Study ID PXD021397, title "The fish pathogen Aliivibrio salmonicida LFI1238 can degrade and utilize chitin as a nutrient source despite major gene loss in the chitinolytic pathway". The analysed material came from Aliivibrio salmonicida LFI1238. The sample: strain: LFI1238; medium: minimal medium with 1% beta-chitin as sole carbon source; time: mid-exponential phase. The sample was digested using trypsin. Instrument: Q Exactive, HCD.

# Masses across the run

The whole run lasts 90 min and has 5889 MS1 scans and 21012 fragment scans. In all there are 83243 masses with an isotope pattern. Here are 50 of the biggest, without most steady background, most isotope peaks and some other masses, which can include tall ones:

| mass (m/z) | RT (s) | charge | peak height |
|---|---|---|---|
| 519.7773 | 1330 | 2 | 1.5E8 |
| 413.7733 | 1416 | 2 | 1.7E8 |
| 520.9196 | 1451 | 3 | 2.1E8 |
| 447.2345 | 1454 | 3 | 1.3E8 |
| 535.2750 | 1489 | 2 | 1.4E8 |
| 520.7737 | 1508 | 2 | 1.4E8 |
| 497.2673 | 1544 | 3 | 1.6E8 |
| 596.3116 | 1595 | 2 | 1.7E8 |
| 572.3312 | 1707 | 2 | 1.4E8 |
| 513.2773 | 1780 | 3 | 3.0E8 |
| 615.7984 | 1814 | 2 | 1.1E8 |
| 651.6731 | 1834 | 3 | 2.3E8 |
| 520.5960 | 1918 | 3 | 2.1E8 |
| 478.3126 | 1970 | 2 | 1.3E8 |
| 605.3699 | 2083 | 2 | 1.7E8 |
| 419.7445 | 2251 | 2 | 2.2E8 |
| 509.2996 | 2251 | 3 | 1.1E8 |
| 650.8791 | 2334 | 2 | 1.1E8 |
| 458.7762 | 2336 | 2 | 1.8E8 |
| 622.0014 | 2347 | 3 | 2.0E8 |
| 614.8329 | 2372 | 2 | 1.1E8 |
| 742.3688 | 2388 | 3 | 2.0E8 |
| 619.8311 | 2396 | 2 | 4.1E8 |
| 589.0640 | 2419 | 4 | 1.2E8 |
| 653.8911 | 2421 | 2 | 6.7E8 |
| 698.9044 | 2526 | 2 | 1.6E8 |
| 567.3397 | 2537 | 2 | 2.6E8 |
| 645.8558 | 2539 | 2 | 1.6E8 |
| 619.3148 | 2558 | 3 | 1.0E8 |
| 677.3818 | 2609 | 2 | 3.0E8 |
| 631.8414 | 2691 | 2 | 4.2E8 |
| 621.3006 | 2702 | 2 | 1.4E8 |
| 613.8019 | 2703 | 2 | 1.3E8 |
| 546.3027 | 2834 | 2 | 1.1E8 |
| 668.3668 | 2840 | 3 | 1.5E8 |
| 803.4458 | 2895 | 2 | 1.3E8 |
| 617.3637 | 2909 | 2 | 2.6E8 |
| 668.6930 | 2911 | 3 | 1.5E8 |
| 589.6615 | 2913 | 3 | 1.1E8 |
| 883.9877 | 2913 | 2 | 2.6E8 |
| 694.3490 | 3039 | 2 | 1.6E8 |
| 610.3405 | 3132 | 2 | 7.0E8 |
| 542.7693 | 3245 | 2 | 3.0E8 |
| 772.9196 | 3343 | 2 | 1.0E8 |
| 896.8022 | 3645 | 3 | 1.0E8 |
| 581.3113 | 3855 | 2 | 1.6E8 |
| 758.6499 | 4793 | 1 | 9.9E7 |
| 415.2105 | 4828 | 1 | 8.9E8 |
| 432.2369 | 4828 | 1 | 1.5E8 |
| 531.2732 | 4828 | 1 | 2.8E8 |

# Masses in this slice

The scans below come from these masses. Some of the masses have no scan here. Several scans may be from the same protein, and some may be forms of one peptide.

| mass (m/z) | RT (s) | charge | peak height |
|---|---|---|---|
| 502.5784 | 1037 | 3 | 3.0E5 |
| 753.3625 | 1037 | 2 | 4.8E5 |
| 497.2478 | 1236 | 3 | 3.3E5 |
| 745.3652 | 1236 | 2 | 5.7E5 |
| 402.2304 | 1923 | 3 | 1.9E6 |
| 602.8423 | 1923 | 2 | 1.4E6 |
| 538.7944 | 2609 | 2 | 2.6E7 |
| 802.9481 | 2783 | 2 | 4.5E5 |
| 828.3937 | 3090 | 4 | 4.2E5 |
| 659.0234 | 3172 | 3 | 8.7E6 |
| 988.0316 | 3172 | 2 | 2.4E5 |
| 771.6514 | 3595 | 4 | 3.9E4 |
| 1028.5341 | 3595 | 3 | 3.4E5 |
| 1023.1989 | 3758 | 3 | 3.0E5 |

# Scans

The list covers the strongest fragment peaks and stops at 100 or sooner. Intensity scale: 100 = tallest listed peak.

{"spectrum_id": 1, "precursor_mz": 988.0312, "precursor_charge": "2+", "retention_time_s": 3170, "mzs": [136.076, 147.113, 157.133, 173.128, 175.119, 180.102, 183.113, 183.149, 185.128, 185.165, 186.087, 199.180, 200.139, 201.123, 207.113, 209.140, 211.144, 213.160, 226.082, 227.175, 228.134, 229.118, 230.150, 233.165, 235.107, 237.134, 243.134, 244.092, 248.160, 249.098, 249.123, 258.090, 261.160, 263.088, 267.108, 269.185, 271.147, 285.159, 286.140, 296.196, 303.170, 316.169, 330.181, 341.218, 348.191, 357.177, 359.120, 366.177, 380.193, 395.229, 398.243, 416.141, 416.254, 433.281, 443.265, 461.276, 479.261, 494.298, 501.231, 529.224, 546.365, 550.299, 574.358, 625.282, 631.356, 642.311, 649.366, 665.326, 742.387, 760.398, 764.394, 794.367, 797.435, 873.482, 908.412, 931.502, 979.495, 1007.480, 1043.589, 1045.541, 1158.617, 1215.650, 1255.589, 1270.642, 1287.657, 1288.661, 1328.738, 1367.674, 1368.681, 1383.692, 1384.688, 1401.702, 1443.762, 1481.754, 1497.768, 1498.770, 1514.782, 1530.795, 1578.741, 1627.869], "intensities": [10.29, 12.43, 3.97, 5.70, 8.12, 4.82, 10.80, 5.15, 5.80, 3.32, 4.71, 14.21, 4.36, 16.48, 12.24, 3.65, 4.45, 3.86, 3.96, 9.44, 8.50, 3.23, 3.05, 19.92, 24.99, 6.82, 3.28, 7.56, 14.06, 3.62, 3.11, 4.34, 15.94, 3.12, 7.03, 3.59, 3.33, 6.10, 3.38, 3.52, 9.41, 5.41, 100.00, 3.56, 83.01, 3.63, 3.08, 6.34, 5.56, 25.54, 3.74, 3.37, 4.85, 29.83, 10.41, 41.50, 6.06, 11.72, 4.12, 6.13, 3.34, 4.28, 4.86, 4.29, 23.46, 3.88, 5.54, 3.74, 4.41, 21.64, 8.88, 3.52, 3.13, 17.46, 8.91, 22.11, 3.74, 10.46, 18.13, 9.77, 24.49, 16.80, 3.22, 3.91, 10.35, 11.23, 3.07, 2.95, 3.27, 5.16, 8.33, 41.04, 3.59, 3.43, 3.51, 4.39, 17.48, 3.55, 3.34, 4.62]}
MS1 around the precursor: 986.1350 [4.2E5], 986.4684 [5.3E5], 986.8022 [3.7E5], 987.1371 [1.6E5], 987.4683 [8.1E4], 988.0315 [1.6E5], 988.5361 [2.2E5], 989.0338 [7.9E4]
Proposed peptides:
1. ISFLINEDGIIEHVFTK - almost certain
Fragment assignments: y1+ at 147.113, a2+ at 173.128, b2-H2O+ at 183.113, internal-LI-CO at 199.180, internal-IN-CO at 200.139, b2+ at 201.123, internal-SF-CO at 207.113, internal-HV-CO at 209.140, internal-NE-H2O at 226.082, internal-LI at 227.175, internal-IN at 228.134, y2-H2O+ at 230.150, internal-FL-CO at 233.165, internal-SF at 235.107, internal-HV at 237.134, internal-IE at 243.134, internal-NE at 244.092, y2+ at 248.160, internal-EH-H2O at 249.098, internal-FT at 249.123, internal-FL at 261.160, internal-EH at 267.108, internal-DGI at 286.140, b3-H2O+ at 330.181, internal-LIN at 341.218, b3+ at 348.191, internal-INE at 357.177, internal-NED at 359.120, internal-EHV at 366.177, internal-IEH at 380.193, y3+ at 395.229, internal-NEDG at 416.141, a4+ at 433.281, b4-H2O+ at 443.265, b4+ at 461.276, internal-IEHV at 479.261, y4+ at 494.298, a5+ at 546.365, b5+ at 574.358, y5+ at 631.356, y6-H2O+ at 742.387, y6+ at 760.398, y7+ at 873.482, y9+ at 1043.589, y10+ at 1158.617, y11+ at 1287.657, y11+ 13C at 1288.661, y12-H2O+ at 1383.692, y12-H2O+ 13C at 1384.688, y12+ at 1401.702, b13+ at 1481.754, y13-NH3+ at 1497.768, y13-NH3+ 13C at 1498.770, y13+ at 1514.782, y14+ at 1627.869
Likely also present: AIMMSDLGLNPMSAGTVIR/2 at m/z 989.00, with y1+ at 175.119, b2+ at 185.128, b3+ at 316.169, y9+ at 931.502, y10+ at 1045.541, y12+ at 1215.650, y13+ at 1328.738, y14+ at 1443.762, y15+ at 1530.795

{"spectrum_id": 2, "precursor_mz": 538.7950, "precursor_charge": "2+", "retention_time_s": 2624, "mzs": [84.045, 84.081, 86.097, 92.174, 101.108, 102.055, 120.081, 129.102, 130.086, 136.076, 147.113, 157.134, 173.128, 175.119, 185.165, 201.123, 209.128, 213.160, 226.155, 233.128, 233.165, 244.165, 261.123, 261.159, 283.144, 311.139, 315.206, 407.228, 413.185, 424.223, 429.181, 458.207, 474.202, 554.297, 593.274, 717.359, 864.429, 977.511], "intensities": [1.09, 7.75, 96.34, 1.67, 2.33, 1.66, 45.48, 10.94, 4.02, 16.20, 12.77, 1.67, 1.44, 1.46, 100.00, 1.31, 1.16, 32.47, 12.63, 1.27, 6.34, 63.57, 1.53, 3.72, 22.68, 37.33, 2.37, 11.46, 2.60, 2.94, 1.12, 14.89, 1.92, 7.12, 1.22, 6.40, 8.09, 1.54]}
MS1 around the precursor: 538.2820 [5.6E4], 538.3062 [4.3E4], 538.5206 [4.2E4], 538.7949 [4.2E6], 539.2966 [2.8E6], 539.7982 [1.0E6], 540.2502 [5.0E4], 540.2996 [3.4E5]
Proposed peptides:
1. VLFYFYPK - almost certain
Fragment assignments: K-NH3 immonium at 84.081, L/I immonium at 86.097, K immonium at 101.108, F immonium at 120.081, y1-H2O+ at 129.102, y1-NH3+ at 130.086, Y immonium at 136.076, y1+ at 147.113, a2+ at 185.165, b2+ at 213.160, y2-H2O+ at 226.155, internal-YP-CO at 233.128, internal-LF-CO at 233.165, y2+ at 244.165, internal-YP at 261.123, internal-LF at 261.159, internal-FY-CO at 283.144, internal-FY at 311.139, y3+ at 407.228, internal-LFY at 424.223, internal-FYF at 458.207, internal-YFY at 474.202, y4+ at 554.297, y5+ at 717.359, y6+ at 864.429, y7+ at 977.511

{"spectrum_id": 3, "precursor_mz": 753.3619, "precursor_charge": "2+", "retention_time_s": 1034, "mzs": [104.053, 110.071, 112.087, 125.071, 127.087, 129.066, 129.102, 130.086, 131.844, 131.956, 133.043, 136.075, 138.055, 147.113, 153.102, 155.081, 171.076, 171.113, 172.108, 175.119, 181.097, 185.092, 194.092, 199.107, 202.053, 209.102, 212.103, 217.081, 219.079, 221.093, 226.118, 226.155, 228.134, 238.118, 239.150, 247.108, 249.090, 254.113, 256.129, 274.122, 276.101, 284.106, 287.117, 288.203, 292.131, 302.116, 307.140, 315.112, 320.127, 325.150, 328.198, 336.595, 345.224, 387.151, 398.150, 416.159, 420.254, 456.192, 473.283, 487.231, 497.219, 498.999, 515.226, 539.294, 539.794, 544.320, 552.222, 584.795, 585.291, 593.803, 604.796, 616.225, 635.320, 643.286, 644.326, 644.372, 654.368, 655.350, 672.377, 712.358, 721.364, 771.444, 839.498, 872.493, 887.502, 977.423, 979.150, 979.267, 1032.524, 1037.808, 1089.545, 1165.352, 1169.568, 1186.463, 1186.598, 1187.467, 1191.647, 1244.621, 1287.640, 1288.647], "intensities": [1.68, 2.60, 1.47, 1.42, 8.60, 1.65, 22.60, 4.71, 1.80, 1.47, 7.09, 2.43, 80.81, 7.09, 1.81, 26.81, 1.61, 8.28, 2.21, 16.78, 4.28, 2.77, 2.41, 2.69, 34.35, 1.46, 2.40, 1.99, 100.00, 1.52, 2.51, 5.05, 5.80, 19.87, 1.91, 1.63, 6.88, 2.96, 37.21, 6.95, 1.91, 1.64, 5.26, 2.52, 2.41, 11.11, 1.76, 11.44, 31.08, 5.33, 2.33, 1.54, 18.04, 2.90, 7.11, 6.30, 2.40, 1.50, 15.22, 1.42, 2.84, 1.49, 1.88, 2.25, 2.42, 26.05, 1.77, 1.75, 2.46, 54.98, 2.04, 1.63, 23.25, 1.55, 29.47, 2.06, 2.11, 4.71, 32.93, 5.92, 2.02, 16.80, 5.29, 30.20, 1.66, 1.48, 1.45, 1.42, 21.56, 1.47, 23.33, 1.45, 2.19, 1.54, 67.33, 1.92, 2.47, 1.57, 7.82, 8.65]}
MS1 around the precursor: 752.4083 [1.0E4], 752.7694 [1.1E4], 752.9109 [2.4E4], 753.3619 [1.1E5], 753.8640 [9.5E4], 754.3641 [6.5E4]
Proposed peptides:
1. AM[Oxidation]TPGC[Carbamidomethyl]TVQAQGLR - almost certain
Fragment assignments: M immonium at 104.053, R-NH3 immonium at 112.087, C(cam) immonium at 133.043, b2-CH4SO+ at 155.081, internal-GL at 171.113, y1+ at 175.119, internal-TP-H2O at 181.097, internal-TP at 199.107, b2+ at 219.079, internal-M[Oxidation]T-CO at 221.093, internal-VQ at 228.134, internal-M[Oxidation]T at 249.090, b3-CH4SO+ at 256.129, y2+ at 288.203, a3+ at 292.131, b3-H2O+ at 302.116, internal-PGC[Carbamidomethyl] at 315.112, b3+ at 320.127, y3-NH3+ at 328.198, y3+ at 345.224, internal-TPGC[Carbamidomethyl] at 416.159, b5-H2O+ at 456.192, y4+ at 473.283, internal-PGC[Carbamidomethyl]TV at 515.226, y5+ at 544.320, y11-H2O++ at 584.795, y11-NH3++ at 585.291, y11++ at 593.803, b6-H2O+ at 616.225, y12-H2O++ at 635.320, internal-PGC[Carbamidomethyl]TVQ at 643.286, y12++ at 644.326, y6-NH3+ at 655.350, y6+ at 672.377, precursor-CH4SO++ at 721.364, y7+ at 771.444, y8+ at 872.493, y9+ at 1032.524, y10+ at 1089.545, y11-NH3+ at 1169.568, y11+ at 1186.598, y12+ at 1287.640, y12+ 13C at 1288.647

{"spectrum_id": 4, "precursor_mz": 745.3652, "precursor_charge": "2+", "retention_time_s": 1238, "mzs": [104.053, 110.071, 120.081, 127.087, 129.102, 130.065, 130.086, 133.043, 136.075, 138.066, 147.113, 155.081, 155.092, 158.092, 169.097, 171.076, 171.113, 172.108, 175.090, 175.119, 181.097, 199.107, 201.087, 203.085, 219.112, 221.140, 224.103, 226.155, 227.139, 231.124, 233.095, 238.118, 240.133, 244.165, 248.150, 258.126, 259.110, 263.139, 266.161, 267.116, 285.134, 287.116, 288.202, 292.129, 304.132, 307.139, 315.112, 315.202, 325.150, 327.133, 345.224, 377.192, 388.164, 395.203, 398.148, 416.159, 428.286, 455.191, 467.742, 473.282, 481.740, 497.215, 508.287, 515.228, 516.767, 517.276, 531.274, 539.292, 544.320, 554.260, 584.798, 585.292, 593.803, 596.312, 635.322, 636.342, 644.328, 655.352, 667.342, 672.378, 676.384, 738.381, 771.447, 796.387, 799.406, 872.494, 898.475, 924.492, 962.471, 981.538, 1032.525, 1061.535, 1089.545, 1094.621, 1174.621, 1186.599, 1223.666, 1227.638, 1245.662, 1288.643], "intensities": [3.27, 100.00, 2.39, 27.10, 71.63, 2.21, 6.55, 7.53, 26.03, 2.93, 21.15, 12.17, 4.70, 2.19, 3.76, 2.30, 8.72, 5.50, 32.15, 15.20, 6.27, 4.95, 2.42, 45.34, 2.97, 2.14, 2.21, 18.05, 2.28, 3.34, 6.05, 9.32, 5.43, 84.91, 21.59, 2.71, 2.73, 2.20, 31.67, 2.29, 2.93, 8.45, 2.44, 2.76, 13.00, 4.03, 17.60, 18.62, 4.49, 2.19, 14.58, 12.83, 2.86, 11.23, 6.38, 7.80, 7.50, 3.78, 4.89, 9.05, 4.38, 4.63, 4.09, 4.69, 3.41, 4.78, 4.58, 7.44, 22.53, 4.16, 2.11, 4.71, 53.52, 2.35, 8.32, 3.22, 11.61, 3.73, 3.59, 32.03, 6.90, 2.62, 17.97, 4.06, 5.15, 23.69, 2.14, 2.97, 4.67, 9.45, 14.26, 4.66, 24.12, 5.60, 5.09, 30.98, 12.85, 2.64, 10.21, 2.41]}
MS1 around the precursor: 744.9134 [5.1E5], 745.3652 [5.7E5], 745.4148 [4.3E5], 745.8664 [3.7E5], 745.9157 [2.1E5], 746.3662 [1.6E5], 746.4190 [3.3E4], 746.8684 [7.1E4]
Compared with scan 3, the neutral mass is about 15.99 Da lighter. Shared peaks include scan 3's y6+, y7+, y8+, y9+, y10+, y11+, y11++ and y12++. Moved by the same mass: that scan's b2+ to 203.085, b3+ to 304.132.
Proposed peptides:
1. AMTPGC[Carbamidomethyl]TVQAQGLR - almost certain
Fragment assignments: M immonium at 104.053, C(cam) immonium at 133.043, y1-NH3+ at 158.092, a2+ at 175.090, y1+ at 175.119, b2+ at 203.085, y2+ at 288.202, b3+ at 304.132, internal-PGC[Carbamidomethyl] at 315.112, y3+ at 345.224, internal-TPGC[Carbamidomethyl] at 416.159, y4+ at 473.282, internal-PGC[Carbamidomethyl]TV at 515.228, y9++ at 516.767, y5+ at 544.320, y11-H2O++ at 584.798, y11-NH3++ at 585.292, y11++ at 593.803, y12-H2O++ at 635.322, y12++ at 644.328, y6-NH3+ at 655.352, y6+ at 672.378, y7+ at 771.447, y8+ at 872.494, y9+ at 1032.525, y10+ at 1089.545, y11+ at 1186.599
Likely also present: HKEIGAYYVLAPK/2 at m/z 744.91, with y1+ at 147.113, y2+ at 244.165, b2+ at 266.161, y3+ at 315.202, b3+ at 395.203, y4+ at 428.286, b4+ at 508.287, b6+ at 636.342, b7+ at 799.406, b8+ at 962.471, y9+ at 981.538, b9+ at 1061.535, y10+ at 1094.621, b10+ at 1174.621, y11+ at 1223.666, b11+ at 1245.662

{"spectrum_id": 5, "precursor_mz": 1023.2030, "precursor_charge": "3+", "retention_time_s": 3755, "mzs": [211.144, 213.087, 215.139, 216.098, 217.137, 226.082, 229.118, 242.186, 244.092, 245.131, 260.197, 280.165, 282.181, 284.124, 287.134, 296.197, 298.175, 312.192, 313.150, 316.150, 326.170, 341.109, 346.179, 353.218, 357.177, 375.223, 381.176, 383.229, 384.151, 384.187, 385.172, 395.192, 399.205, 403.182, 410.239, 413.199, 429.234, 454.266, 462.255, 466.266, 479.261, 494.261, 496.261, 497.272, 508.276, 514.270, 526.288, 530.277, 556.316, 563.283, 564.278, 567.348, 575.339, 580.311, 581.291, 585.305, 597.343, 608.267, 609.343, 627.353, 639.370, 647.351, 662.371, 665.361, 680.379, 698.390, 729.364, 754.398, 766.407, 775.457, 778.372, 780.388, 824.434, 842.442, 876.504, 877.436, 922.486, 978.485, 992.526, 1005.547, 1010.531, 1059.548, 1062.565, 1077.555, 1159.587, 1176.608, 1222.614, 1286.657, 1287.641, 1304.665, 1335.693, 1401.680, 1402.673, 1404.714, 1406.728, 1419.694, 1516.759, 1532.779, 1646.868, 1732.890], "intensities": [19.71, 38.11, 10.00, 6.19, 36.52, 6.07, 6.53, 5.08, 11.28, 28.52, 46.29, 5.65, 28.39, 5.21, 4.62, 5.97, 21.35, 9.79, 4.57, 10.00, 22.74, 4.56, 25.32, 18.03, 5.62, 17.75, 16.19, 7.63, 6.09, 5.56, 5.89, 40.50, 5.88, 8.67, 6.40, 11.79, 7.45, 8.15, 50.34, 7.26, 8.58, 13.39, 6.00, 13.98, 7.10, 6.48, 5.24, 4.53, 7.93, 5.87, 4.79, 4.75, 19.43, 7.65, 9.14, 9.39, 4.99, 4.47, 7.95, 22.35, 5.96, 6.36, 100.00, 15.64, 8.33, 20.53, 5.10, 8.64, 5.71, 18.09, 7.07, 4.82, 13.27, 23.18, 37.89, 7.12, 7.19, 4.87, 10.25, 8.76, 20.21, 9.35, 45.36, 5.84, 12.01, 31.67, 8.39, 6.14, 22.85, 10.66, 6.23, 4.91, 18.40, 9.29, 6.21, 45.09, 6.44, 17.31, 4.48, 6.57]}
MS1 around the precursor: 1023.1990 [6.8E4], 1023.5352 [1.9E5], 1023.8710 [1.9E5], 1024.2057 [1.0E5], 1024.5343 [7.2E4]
Proposed peptides:
1. MITPLAAGSPAPDISLLDQNGETISLSDLK - almost certain
Fragment assignments: internal-PL at 211.144, internal-PD at 213.087, internal-IT at 215.139, internal-AGS at 216.098, a2+ at 217.137, internal-DI at 229.118, y2-H2O+ at 242.186, internal-DQ at 244.092, b2+ at 245.131, y2+ at 260.197, internal-PLA at 282.181, internal-APD at 284.124, internal-AAGS at 287.134, internal-ITP at 312.192, internal-AGSP at 313.150, internal-DIS at 316.150, internal-PDI at 326.170, b3+ at 346.179, internal-PLAA at 353.218, internal-LDQ at 357.177, y3+ at 375.223, internal-PAPD at 381.176, internal-TPLA at 383.229, internal-SLSD at 403.182, internal-PLAAG at 410.239, internal-PDIS at 413.199, internal-DISL at 429.234, y4+ at 462.255, internal-PAPDI at 494.261, internal-PLAAGS at 497.272, internal-PDISL at 526.288, b5+ at 556.316, y5+ at 575.339, internal-PAPDIS at 581.291, b6-H2O+ at 609.343, b6+ at 627.353, internal-PDISLL at 639.370, y6+ at 662.371, b7-H2O+ at 680.379, b7+ at 698.390, y7+ at 775.457, b9-H2O+ at 824.434, b9+ at 842.442, y8+ at 876.504, b11-H2O+ at 992.526, y9+ at 1005.547, b11+ at 1010.531, y10+ at 1062.565, y11-NH3+ at 1159.587, y11+ at 1176.608, b13+ at 1222.614, y12-H2O+ at 1286.657, y12-NH3+ at 1287.641, y12+ at 1304.665, b14+ at 1335.693, y13-H2O+ at 1401.680, y13-NH3+ at 1402.673, b15-H2O+ at 1404.714, y13+ at 1419.694, y14+ at 1532.779, y16+ at 1732.890

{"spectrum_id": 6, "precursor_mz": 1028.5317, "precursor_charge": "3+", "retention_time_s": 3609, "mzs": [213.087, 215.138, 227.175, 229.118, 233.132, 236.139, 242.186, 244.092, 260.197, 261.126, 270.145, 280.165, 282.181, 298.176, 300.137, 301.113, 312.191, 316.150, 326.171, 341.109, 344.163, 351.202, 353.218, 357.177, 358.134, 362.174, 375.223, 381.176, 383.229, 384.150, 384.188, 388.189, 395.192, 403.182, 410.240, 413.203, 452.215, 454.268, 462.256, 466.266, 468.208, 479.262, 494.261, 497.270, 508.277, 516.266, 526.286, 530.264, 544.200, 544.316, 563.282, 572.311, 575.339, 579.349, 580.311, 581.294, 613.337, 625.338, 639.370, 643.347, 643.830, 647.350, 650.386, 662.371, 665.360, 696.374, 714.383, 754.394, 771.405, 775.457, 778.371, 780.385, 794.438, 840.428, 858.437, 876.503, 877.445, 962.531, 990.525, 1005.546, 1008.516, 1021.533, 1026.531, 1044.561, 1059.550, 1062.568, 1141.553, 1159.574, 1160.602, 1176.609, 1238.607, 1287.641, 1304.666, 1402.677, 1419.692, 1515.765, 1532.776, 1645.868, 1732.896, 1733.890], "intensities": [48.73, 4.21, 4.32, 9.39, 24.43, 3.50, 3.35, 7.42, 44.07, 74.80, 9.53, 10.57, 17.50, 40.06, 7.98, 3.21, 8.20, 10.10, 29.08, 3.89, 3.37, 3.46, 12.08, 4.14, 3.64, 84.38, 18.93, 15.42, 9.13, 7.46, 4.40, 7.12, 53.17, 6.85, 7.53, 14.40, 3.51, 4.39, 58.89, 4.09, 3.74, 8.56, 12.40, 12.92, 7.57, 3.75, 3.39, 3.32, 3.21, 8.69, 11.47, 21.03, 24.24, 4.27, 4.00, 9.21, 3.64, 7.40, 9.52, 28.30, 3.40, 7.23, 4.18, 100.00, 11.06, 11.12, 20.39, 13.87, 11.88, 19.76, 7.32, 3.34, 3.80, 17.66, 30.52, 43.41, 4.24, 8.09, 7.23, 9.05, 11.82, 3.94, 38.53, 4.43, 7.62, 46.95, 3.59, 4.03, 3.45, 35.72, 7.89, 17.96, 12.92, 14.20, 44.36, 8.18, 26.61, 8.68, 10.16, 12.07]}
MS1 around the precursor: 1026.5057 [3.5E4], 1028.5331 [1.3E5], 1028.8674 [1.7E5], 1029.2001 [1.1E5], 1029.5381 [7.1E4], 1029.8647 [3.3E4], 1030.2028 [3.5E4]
Relative to scan 5, this peptide measures about 15.99 Da heavier. Recurring here: that scan's y8+, y9+, y10+, y11+, y12+, y13+, y14+ and y16+. Moved by the same mass: scan 5's b3+ to 362.174, b5+ to 572.311, b6+ to 643.347, b7+ to 714.383, b9+ to 858.437.
Proposed peptides:
1. M[Oxidation]ITPLAAGSPAPDISLLDQNGETISLSDLK - almost certain
Fragment assignments: internal-PD at 213.087, internal-IT at 215.138, internal-LL at 227.175, internal-DI at 229.118, a2+ at 233.132, y2-H2O+ at 242.186, internal-DQ at 244.092, y2+ at 260.197, b2+ at 261.126, internal-PLA at 282.181, b3-CH4SO+ at 298.176, internal-NGE at 301.113, internal-ITP at 312.191, internal-DIS at 316.150, internal-PDI at 326.171, b3-H2O+ at 344.163, internal-PLAA at 353.218, internal-LDQ at 357.177, internal-DQN at 358.134, b3+ at 362.174, y3+ at 375.223, internal-PAPD at 381.176, internal-TPLA at 383.229, internal-SLSD at 403.182, internal-PLAAG at 410.240, internal-PDIS at 413.203, y4+ at 462.256, internal-PAPDI at 494.261, internal-PLAAGS at 497.270, internal-PDISL at 526.286, a5+ at 544.316, b5+ at 572.311, y5+ at 575.339, b6-CH4SO+ at 579.349, internal-PAPDIS at 581.294, b6-H2O+ at 625.338, internal-PDISLL at 639.370, b6+ at 643.347, y12-H2O++ at 643.830, b7-CH4SO+ at 650.386, y6+ at 662.371, b7-H2O+ at 696.374, b7+ at 714.383, b8+ at 771.405, y7+ at 775.457, b9-CH4SO+ at 794.438, b9-H2O+ at 840.428, b9+ at 858.437, y8+ at 876.503, b11-CH4SO+ at 962.531, y9+ at 1005.546, b11-H2O+ at 1008.516, b11+ at 1026.531, y10-H2O+ at 1044.561, y10+ at 1062.568, y11-NH3+ at 1159.574, y11+ at 1176.609, b13+ at 1238.607, y12-NH3+ at 1287.641, y12+ at 1304.666, y13-NH3+ at 1402.677, y13+ at 1419.692, y14-NH3+ at 1515.765, y14+ at 1532.776, y15+ at 1645.868, y16+ at 1732.896, y16+ 13C at 1733.890

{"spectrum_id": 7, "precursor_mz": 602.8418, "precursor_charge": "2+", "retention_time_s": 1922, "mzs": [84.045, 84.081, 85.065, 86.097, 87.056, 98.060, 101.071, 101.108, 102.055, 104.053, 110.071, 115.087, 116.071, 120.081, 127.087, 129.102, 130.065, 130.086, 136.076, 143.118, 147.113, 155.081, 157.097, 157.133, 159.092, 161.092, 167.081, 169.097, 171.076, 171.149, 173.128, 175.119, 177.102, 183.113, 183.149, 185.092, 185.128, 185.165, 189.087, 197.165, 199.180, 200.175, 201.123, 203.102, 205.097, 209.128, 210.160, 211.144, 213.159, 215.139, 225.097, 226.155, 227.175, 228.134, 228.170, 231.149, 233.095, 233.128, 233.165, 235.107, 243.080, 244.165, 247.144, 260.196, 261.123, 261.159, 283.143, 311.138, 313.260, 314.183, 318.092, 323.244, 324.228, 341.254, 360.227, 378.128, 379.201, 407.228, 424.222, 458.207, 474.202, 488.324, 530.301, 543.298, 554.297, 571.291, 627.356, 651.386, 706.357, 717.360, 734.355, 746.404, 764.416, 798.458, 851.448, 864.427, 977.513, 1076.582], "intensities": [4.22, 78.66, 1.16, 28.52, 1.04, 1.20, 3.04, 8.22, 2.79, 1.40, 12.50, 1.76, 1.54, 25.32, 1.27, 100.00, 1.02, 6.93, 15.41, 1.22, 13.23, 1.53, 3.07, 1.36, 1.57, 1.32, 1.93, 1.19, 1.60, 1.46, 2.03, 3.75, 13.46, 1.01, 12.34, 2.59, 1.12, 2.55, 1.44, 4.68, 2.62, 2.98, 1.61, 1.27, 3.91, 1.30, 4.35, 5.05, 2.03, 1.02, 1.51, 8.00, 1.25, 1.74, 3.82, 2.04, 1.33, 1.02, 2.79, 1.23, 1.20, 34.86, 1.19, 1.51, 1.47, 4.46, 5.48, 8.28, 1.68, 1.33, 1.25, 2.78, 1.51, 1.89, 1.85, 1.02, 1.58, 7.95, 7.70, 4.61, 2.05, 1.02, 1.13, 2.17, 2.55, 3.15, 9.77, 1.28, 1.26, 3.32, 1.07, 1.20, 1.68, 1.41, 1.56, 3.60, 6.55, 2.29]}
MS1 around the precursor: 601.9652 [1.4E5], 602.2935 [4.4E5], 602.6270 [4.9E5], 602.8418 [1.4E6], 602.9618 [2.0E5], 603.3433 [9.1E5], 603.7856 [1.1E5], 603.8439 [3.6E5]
Relative to scan 2, the neutral mass is about 128.09 Da heavier. Shared peaks include that scan's y1+, y2+, y3+, y4+, y5+, y6+ and y7+. Moved by the same mass: scan 2's b2+ to 341.254 (b3+ here).
Proposed peptides:
1. KVLFYFYPK - almost certain
Fragment assignments: K-NH3 immonium at 84.081, L/I immonium at 86.097, a1+ at 101.108, F immonium at 120.081, y1-H2O+ at 129.102, y1-NH3+ at 130.086, Y immonium at 136.076, y1+ at 147.113, a2+ at 200.175, b2-H2O+ at 210.160, b2-NH3+ at 211.144, y2-H2O+ at 226.155, b2+ at 228.170, y2+ at 244.165, a3+ at 313.260, b3-H2O+ at 323.244, b3-NH3+ at 324.228, b3+ at 341.254, internal-VLF at 360.227, y3+ at 407.228, internal-LFY at 424.222, internal-FYF at 458.207, internal-YFY at 474.202, b4+ at 488.324, y4+ at 554.297, internal-LFYF at 571.291, b5+ at 651.386, y5+ at 717.360, b6+ at 798.458, y6+ at 864.427, y7+ at 977.513, y8+ at 1076.582
Likely also present: GFTSDDFALSHPGGALGR/3 at m/z 602.29, with y1+ at 175.119, b2+ at 205.097, y6+ at 530.301, y7+ at 627.356, y8+ at 764.416, y9+ at 851.448

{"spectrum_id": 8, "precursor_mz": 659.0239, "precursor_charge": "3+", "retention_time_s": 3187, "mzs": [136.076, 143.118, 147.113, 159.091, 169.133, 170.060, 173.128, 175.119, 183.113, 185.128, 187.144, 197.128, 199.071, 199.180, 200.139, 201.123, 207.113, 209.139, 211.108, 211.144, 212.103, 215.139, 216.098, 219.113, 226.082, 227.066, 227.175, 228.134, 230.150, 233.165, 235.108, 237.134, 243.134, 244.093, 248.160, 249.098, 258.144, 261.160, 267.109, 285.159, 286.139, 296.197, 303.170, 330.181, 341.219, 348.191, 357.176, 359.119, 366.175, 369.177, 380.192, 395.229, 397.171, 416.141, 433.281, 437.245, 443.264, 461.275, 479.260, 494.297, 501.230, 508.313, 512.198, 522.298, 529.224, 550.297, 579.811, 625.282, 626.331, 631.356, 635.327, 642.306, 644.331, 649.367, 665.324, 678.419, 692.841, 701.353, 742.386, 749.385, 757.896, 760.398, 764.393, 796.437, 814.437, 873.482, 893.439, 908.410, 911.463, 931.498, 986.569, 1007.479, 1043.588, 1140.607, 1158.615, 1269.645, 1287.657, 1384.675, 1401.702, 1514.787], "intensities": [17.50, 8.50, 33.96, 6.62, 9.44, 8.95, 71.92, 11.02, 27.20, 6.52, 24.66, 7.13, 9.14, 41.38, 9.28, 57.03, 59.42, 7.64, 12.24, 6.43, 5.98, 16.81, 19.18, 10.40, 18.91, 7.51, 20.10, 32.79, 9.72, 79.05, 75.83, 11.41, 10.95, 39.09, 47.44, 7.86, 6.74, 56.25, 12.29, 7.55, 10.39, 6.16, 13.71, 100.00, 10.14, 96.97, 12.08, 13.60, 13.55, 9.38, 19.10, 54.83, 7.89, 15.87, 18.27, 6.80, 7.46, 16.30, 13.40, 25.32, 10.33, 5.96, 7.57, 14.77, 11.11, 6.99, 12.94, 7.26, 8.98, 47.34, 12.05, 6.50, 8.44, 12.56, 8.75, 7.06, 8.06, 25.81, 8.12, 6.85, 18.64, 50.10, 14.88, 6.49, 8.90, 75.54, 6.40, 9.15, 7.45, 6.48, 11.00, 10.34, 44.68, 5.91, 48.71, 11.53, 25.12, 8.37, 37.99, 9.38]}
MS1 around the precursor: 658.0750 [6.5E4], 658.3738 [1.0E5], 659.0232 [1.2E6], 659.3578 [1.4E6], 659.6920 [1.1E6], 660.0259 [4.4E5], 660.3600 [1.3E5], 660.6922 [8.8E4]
The same neutral mass as scan 1, in a different charge state and at about the same time. The peaks in common include scan 1's y5+, y6+, y7+, y9+, y10+, y11+, y12+ and y13+.
Proposed peptides:
1. ISFLINEDGIIEHVFTK - almost certain
Fragment assignments: y1+ at 147.113, a2+ at 173.128, b2-H2O+ at 183.113, internal-LI-CO at 199.180, internal-IN-CO at 200.139, b2+ at 201.123, internal-SF-CO at 207.113, internal-HV-CO at 209.139, internal-IE-CO at 215.139, internal-NE-CO at 216.098, internal-NE-H2O at 226.082, internal-LI at 227.175, internal-IN at 228.134, y2-H2O+ at 230.150, internal-FL-CO at 233.165, internal-SF at 235.108, internal-HV at 237.134, internal-IE at 243.134, internal-NE at 244.093, y2+ at 248.160, internal-EH-H2O at 249.098, internal-FL at 261.160, internal-EH at 267.109, internal-DGI at 286.139, b3-H2O+ at 330.181, internal-LIN at 341.219, b3+ at 348.191, internal-INE at 357.176, internal-NED at 359.119, internal-EHV at 366.175, internal-IEH at 380.192, y3+ at 395.229, internal-NEDG at 416.141, a4+ at 433.281, y7++ at 437.245, b4-H2O+ at 443.264, b4+ at 461.275, internal-IEHV at 479.260, y4+ at 494.297, y9++ at 522.298, y10++ at 579.811, y5+ at 631.356, y11-H2O++ at 635.327, y11++ at 644.331, y12-NH3++ at 692.841, y12++ at 701.353, y6-H2O+ at 742.386, y13-NH3++ at 749.385, y13++ at 757.896, y6+ at 760.398, y14++ at 814.437, y7+ at 873.482, y8+ at 986.569, y9+ at 1043.588, y10-H2O+ at 1140.607, y10+ at 1158.615, y11-H2O+ at 1269.645, y11+ at 1287.657, y12-NH3+ at 1384.675, y12+ at 1401.702, y13+ at 1514.787

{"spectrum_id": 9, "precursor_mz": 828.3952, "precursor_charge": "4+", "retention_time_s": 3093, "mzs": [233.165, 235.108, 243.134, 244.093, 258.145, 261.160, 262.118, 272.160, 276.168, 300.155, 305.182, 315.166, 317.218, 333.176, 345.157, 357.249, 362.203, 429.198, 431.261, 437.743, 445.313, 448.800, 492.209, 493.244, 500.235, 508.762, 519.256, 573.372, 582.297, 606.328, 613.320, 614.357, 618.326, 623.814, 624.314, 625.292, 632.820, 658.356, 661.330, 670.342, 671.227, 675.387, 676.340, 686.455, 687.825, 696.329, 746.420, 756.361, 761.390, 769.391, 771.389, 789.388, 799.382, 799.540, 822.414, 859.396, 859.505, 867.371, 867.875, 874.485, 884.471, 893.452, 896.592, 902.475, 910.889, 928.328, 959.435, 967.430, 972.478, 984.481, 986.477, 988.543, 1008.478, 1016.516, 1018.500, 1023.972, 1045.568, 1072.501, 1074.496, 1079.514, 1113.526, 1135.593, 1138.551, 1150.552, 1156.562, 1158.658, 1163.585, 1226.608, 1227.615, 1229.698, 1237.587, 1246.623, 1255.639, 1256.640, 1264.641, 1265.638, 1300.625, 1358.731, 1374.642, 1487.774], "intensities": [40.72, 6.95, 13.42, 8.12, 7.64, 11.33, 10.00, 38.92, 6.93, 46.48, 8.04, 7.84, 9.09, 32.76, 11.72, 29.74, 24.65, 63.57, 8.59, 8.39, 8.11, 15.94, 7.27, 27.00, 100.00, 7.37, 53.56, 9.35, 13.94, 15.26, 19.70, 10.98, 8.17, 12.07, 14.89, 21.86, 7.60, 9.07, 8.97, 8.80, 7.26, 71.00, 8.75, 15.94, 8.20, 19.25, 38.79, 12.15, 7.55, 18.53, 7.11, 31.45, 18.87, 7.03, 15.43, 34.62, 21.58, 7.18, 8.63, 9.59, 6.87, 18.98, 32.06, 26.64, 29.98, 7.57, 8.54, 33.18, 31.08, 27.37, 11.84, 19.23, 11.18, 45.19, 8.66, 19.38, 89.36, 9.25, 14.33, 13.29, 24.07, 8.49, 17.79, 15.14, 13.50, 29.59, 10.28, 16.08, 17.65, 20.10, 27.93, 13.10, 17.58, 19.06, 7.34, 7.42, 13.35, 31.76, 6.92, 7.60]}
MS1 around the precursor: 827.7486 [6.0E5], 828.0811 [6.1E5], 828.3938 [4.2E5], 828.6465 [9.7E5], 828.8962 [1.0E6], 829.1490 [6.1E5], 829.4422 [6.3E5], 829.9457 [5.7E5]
Proposed peptides:
1. FIERDQLNFTLLSDEDHSAADAFGVWGEK - almost certain
Fragment assignments: a2+ at 233.165, y2-H2O+ at 258.145, b2+ at 261.160, y3-H2O+ at 315.166, y3+ at 333.176, a3+ at 362.203, b8++ at 508.762, y4+ at 519.256, b9++ at 582.297, y5+ at 618.326, b10-H2O++ at 623.814, b10-H2O++ 13C at 624.314, b10++ at 632.820, b5+ at 661.330, y13++ at 687.825, a6+ at 761.390, b6+ at 789.388, y7+ at 822.414, y16++ at 867.371, y16++ 13C at 867.875, y8+ at 893.452, b7+ at 902.475, y17++ at 910.889, y18++ at 967.430, y9+ at 1008.478, b8+ at 1016.516, y19++ at 1023.972, b18-NH3++ at 1072.501, y20++ at 1074.496, y10+ at 1079.514, a9+ at 1135.593, y11+ at 1150.552, b9+ at 1163.585, y12+ at 1237.587, b10-H2O+ at 1246.623, b10+ at 1264.641, b10+ 13C at 1265.638, y13+ at 1374.642
Likely also present: KGDLSIWGDPSVLESQYLMGSAK/3 at m/z 827.75, with y3+ at 305.182, y5+ at 493.244, y6+ at 606.328, y7+ at 769.391, b9+ at 972.478, y9+ at 984.481, y10+ at 1113.526, b11+ at 1156.562, y11+ at 1226.608, b12+ at 1255.639

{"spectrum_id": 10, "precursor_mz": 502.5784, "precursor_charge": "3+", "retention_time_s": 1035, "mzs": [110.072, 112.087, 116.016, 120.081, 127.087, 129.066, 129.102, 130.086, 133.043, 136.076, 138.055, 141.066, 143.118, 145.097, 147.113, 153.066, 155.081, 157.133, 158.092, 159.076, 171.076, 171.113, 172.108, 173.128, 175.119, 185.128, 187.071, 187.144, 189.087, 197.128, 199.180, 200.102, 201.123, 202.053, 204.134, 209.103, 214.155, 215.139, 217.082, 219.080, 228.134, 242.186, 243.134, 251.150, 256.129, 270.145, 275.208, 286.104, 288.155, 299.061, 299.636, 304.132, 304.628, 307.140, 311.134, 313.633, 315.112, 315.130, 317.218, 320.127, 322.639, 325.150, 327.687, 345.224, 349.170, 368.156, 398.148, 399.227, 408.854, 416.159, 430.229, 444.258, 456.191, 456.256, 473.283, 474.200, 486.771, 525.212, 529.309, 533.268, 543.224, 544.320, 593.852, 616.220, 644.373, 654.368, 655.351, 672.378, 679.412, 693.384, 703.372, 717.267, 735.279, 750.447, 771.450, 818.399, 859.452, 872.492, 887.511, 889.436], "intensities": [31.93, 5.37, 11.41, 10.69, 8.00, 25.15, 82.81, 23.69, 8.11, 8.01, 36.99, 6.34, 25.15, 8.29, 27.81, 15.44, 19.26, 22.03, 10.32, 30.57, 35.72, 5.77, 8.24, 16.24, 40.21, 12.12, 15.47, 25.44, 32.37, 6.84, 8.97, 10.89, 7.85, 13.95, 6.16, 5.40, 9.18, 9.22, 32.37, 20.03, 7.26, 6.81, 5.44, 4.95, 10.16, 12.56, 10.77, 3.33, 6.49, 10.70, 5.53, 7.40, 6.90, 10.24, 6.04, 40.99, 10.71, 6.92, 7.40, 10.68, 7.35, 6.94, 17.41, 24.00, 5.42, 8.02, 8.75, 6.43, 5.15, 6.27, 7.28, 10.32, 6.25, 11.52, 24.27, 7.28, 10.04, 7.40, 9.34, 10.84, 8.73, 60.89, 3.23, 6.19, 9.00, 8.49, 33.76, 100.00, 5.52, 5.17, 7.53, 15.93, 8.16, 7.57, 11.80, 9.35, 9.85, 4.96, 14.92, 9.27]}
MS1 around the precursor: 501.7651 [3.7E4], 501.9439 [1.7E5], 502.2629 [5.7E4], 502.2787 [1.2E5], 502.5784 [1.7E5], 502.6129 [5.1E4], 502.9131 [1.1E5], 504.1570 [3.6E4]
Same neutral mass as scan 3, at another charge and at about the same time. Recurring here: scan 3's b3+, y1+, y3+, y4+, y5+, y6+, y7+ and y8+.
Proposed peptides:
1. AM[Oxidation]TPGC[Carbamidomethyl]TVQAQGLR - almost certain
Fragment assignments: R-NH3 immonium at 112.087, C(cam) immonium at 133.043, b2-CH4SO+ at 155.081, y1-NH3+ at 158.092, y1+ at 175.119, b2+ at 219.080, b3-CH4SO+ at 256.129, internal-PGC[Carbamidomethyl] at 315.112, b3+ at 320.127, y3+ at 345.224, internal-TPGC[Carbamidomethyl] at 416.159, b5-H2O+ at 456.191, y4-NH3+ at 456.256, y4+ at 473.283, b5+ at 474.200, y5+ at 544.320, b6-H2O+ at 616.220, y6-NH3+ at 655.351, y6+ at 672.378, b7-H2O+ at 717.267, b7+ at 735.279, y7+ at 771.450, y8+ at 872.492

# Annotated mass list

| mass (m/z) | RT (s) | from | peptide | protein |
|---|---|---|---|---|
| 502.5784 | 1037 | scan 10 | AM[Oxidation]TPGC[Carbamidomethyl]TVQAQGLR | bcp |
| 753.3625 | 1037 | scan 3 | AM[Oxidation]TPGC[Carbamidomethyl]TVQAQGLR | bcp |
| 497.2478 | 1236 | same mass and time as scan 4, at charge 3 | AMTPGC[Carbamidomethyl]TVQAQGLR | bcp |
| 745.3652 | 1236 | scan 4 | AMTPGC[Carbamidomethyl]TVQAQGLR | bcp |
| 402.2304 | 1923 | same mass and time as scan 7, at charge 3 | KVLFYFYPK | bcp |
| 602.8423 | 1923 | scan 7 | KVLFYFYPK | bcp |
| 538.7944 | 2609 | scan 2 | VLFYFYPK | bcp |
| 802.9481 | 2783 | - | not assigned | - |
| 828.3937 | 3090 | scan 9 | FIERDQLNFTLLSDEDHSAADAFGVWGEK | bcp |
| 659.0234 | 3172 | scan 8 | ISFLINEDGIIEHVFTK | bcp |
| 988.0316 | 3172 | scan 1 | ISFLINEDGIIEHVFTK | bcp |
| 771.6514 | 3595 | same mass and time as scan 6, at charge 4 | M[Oxidation]ITPLAAGSPAPDISLLDQNGETISLSDLK | bcp |
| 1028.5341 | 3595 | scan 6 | M[Oxidation]ITPLAAGSPAPDISLLDQNGETISLSDLK | bcp |
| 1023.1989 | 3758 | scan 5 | MITPLAAGSPAPDISLLDQNGETISLSDLK | bcp |

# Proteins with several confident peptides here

- Scans 1, 2, 3, 4, 5, 6, 7, 8, 9 and 10: 6 peptides of thioredoxin-dependent peroxiredoxin (bcp, B6EJT4). These scans cover residues 1-30, 33-55, 82-110 and 123-139 of its 156 residues.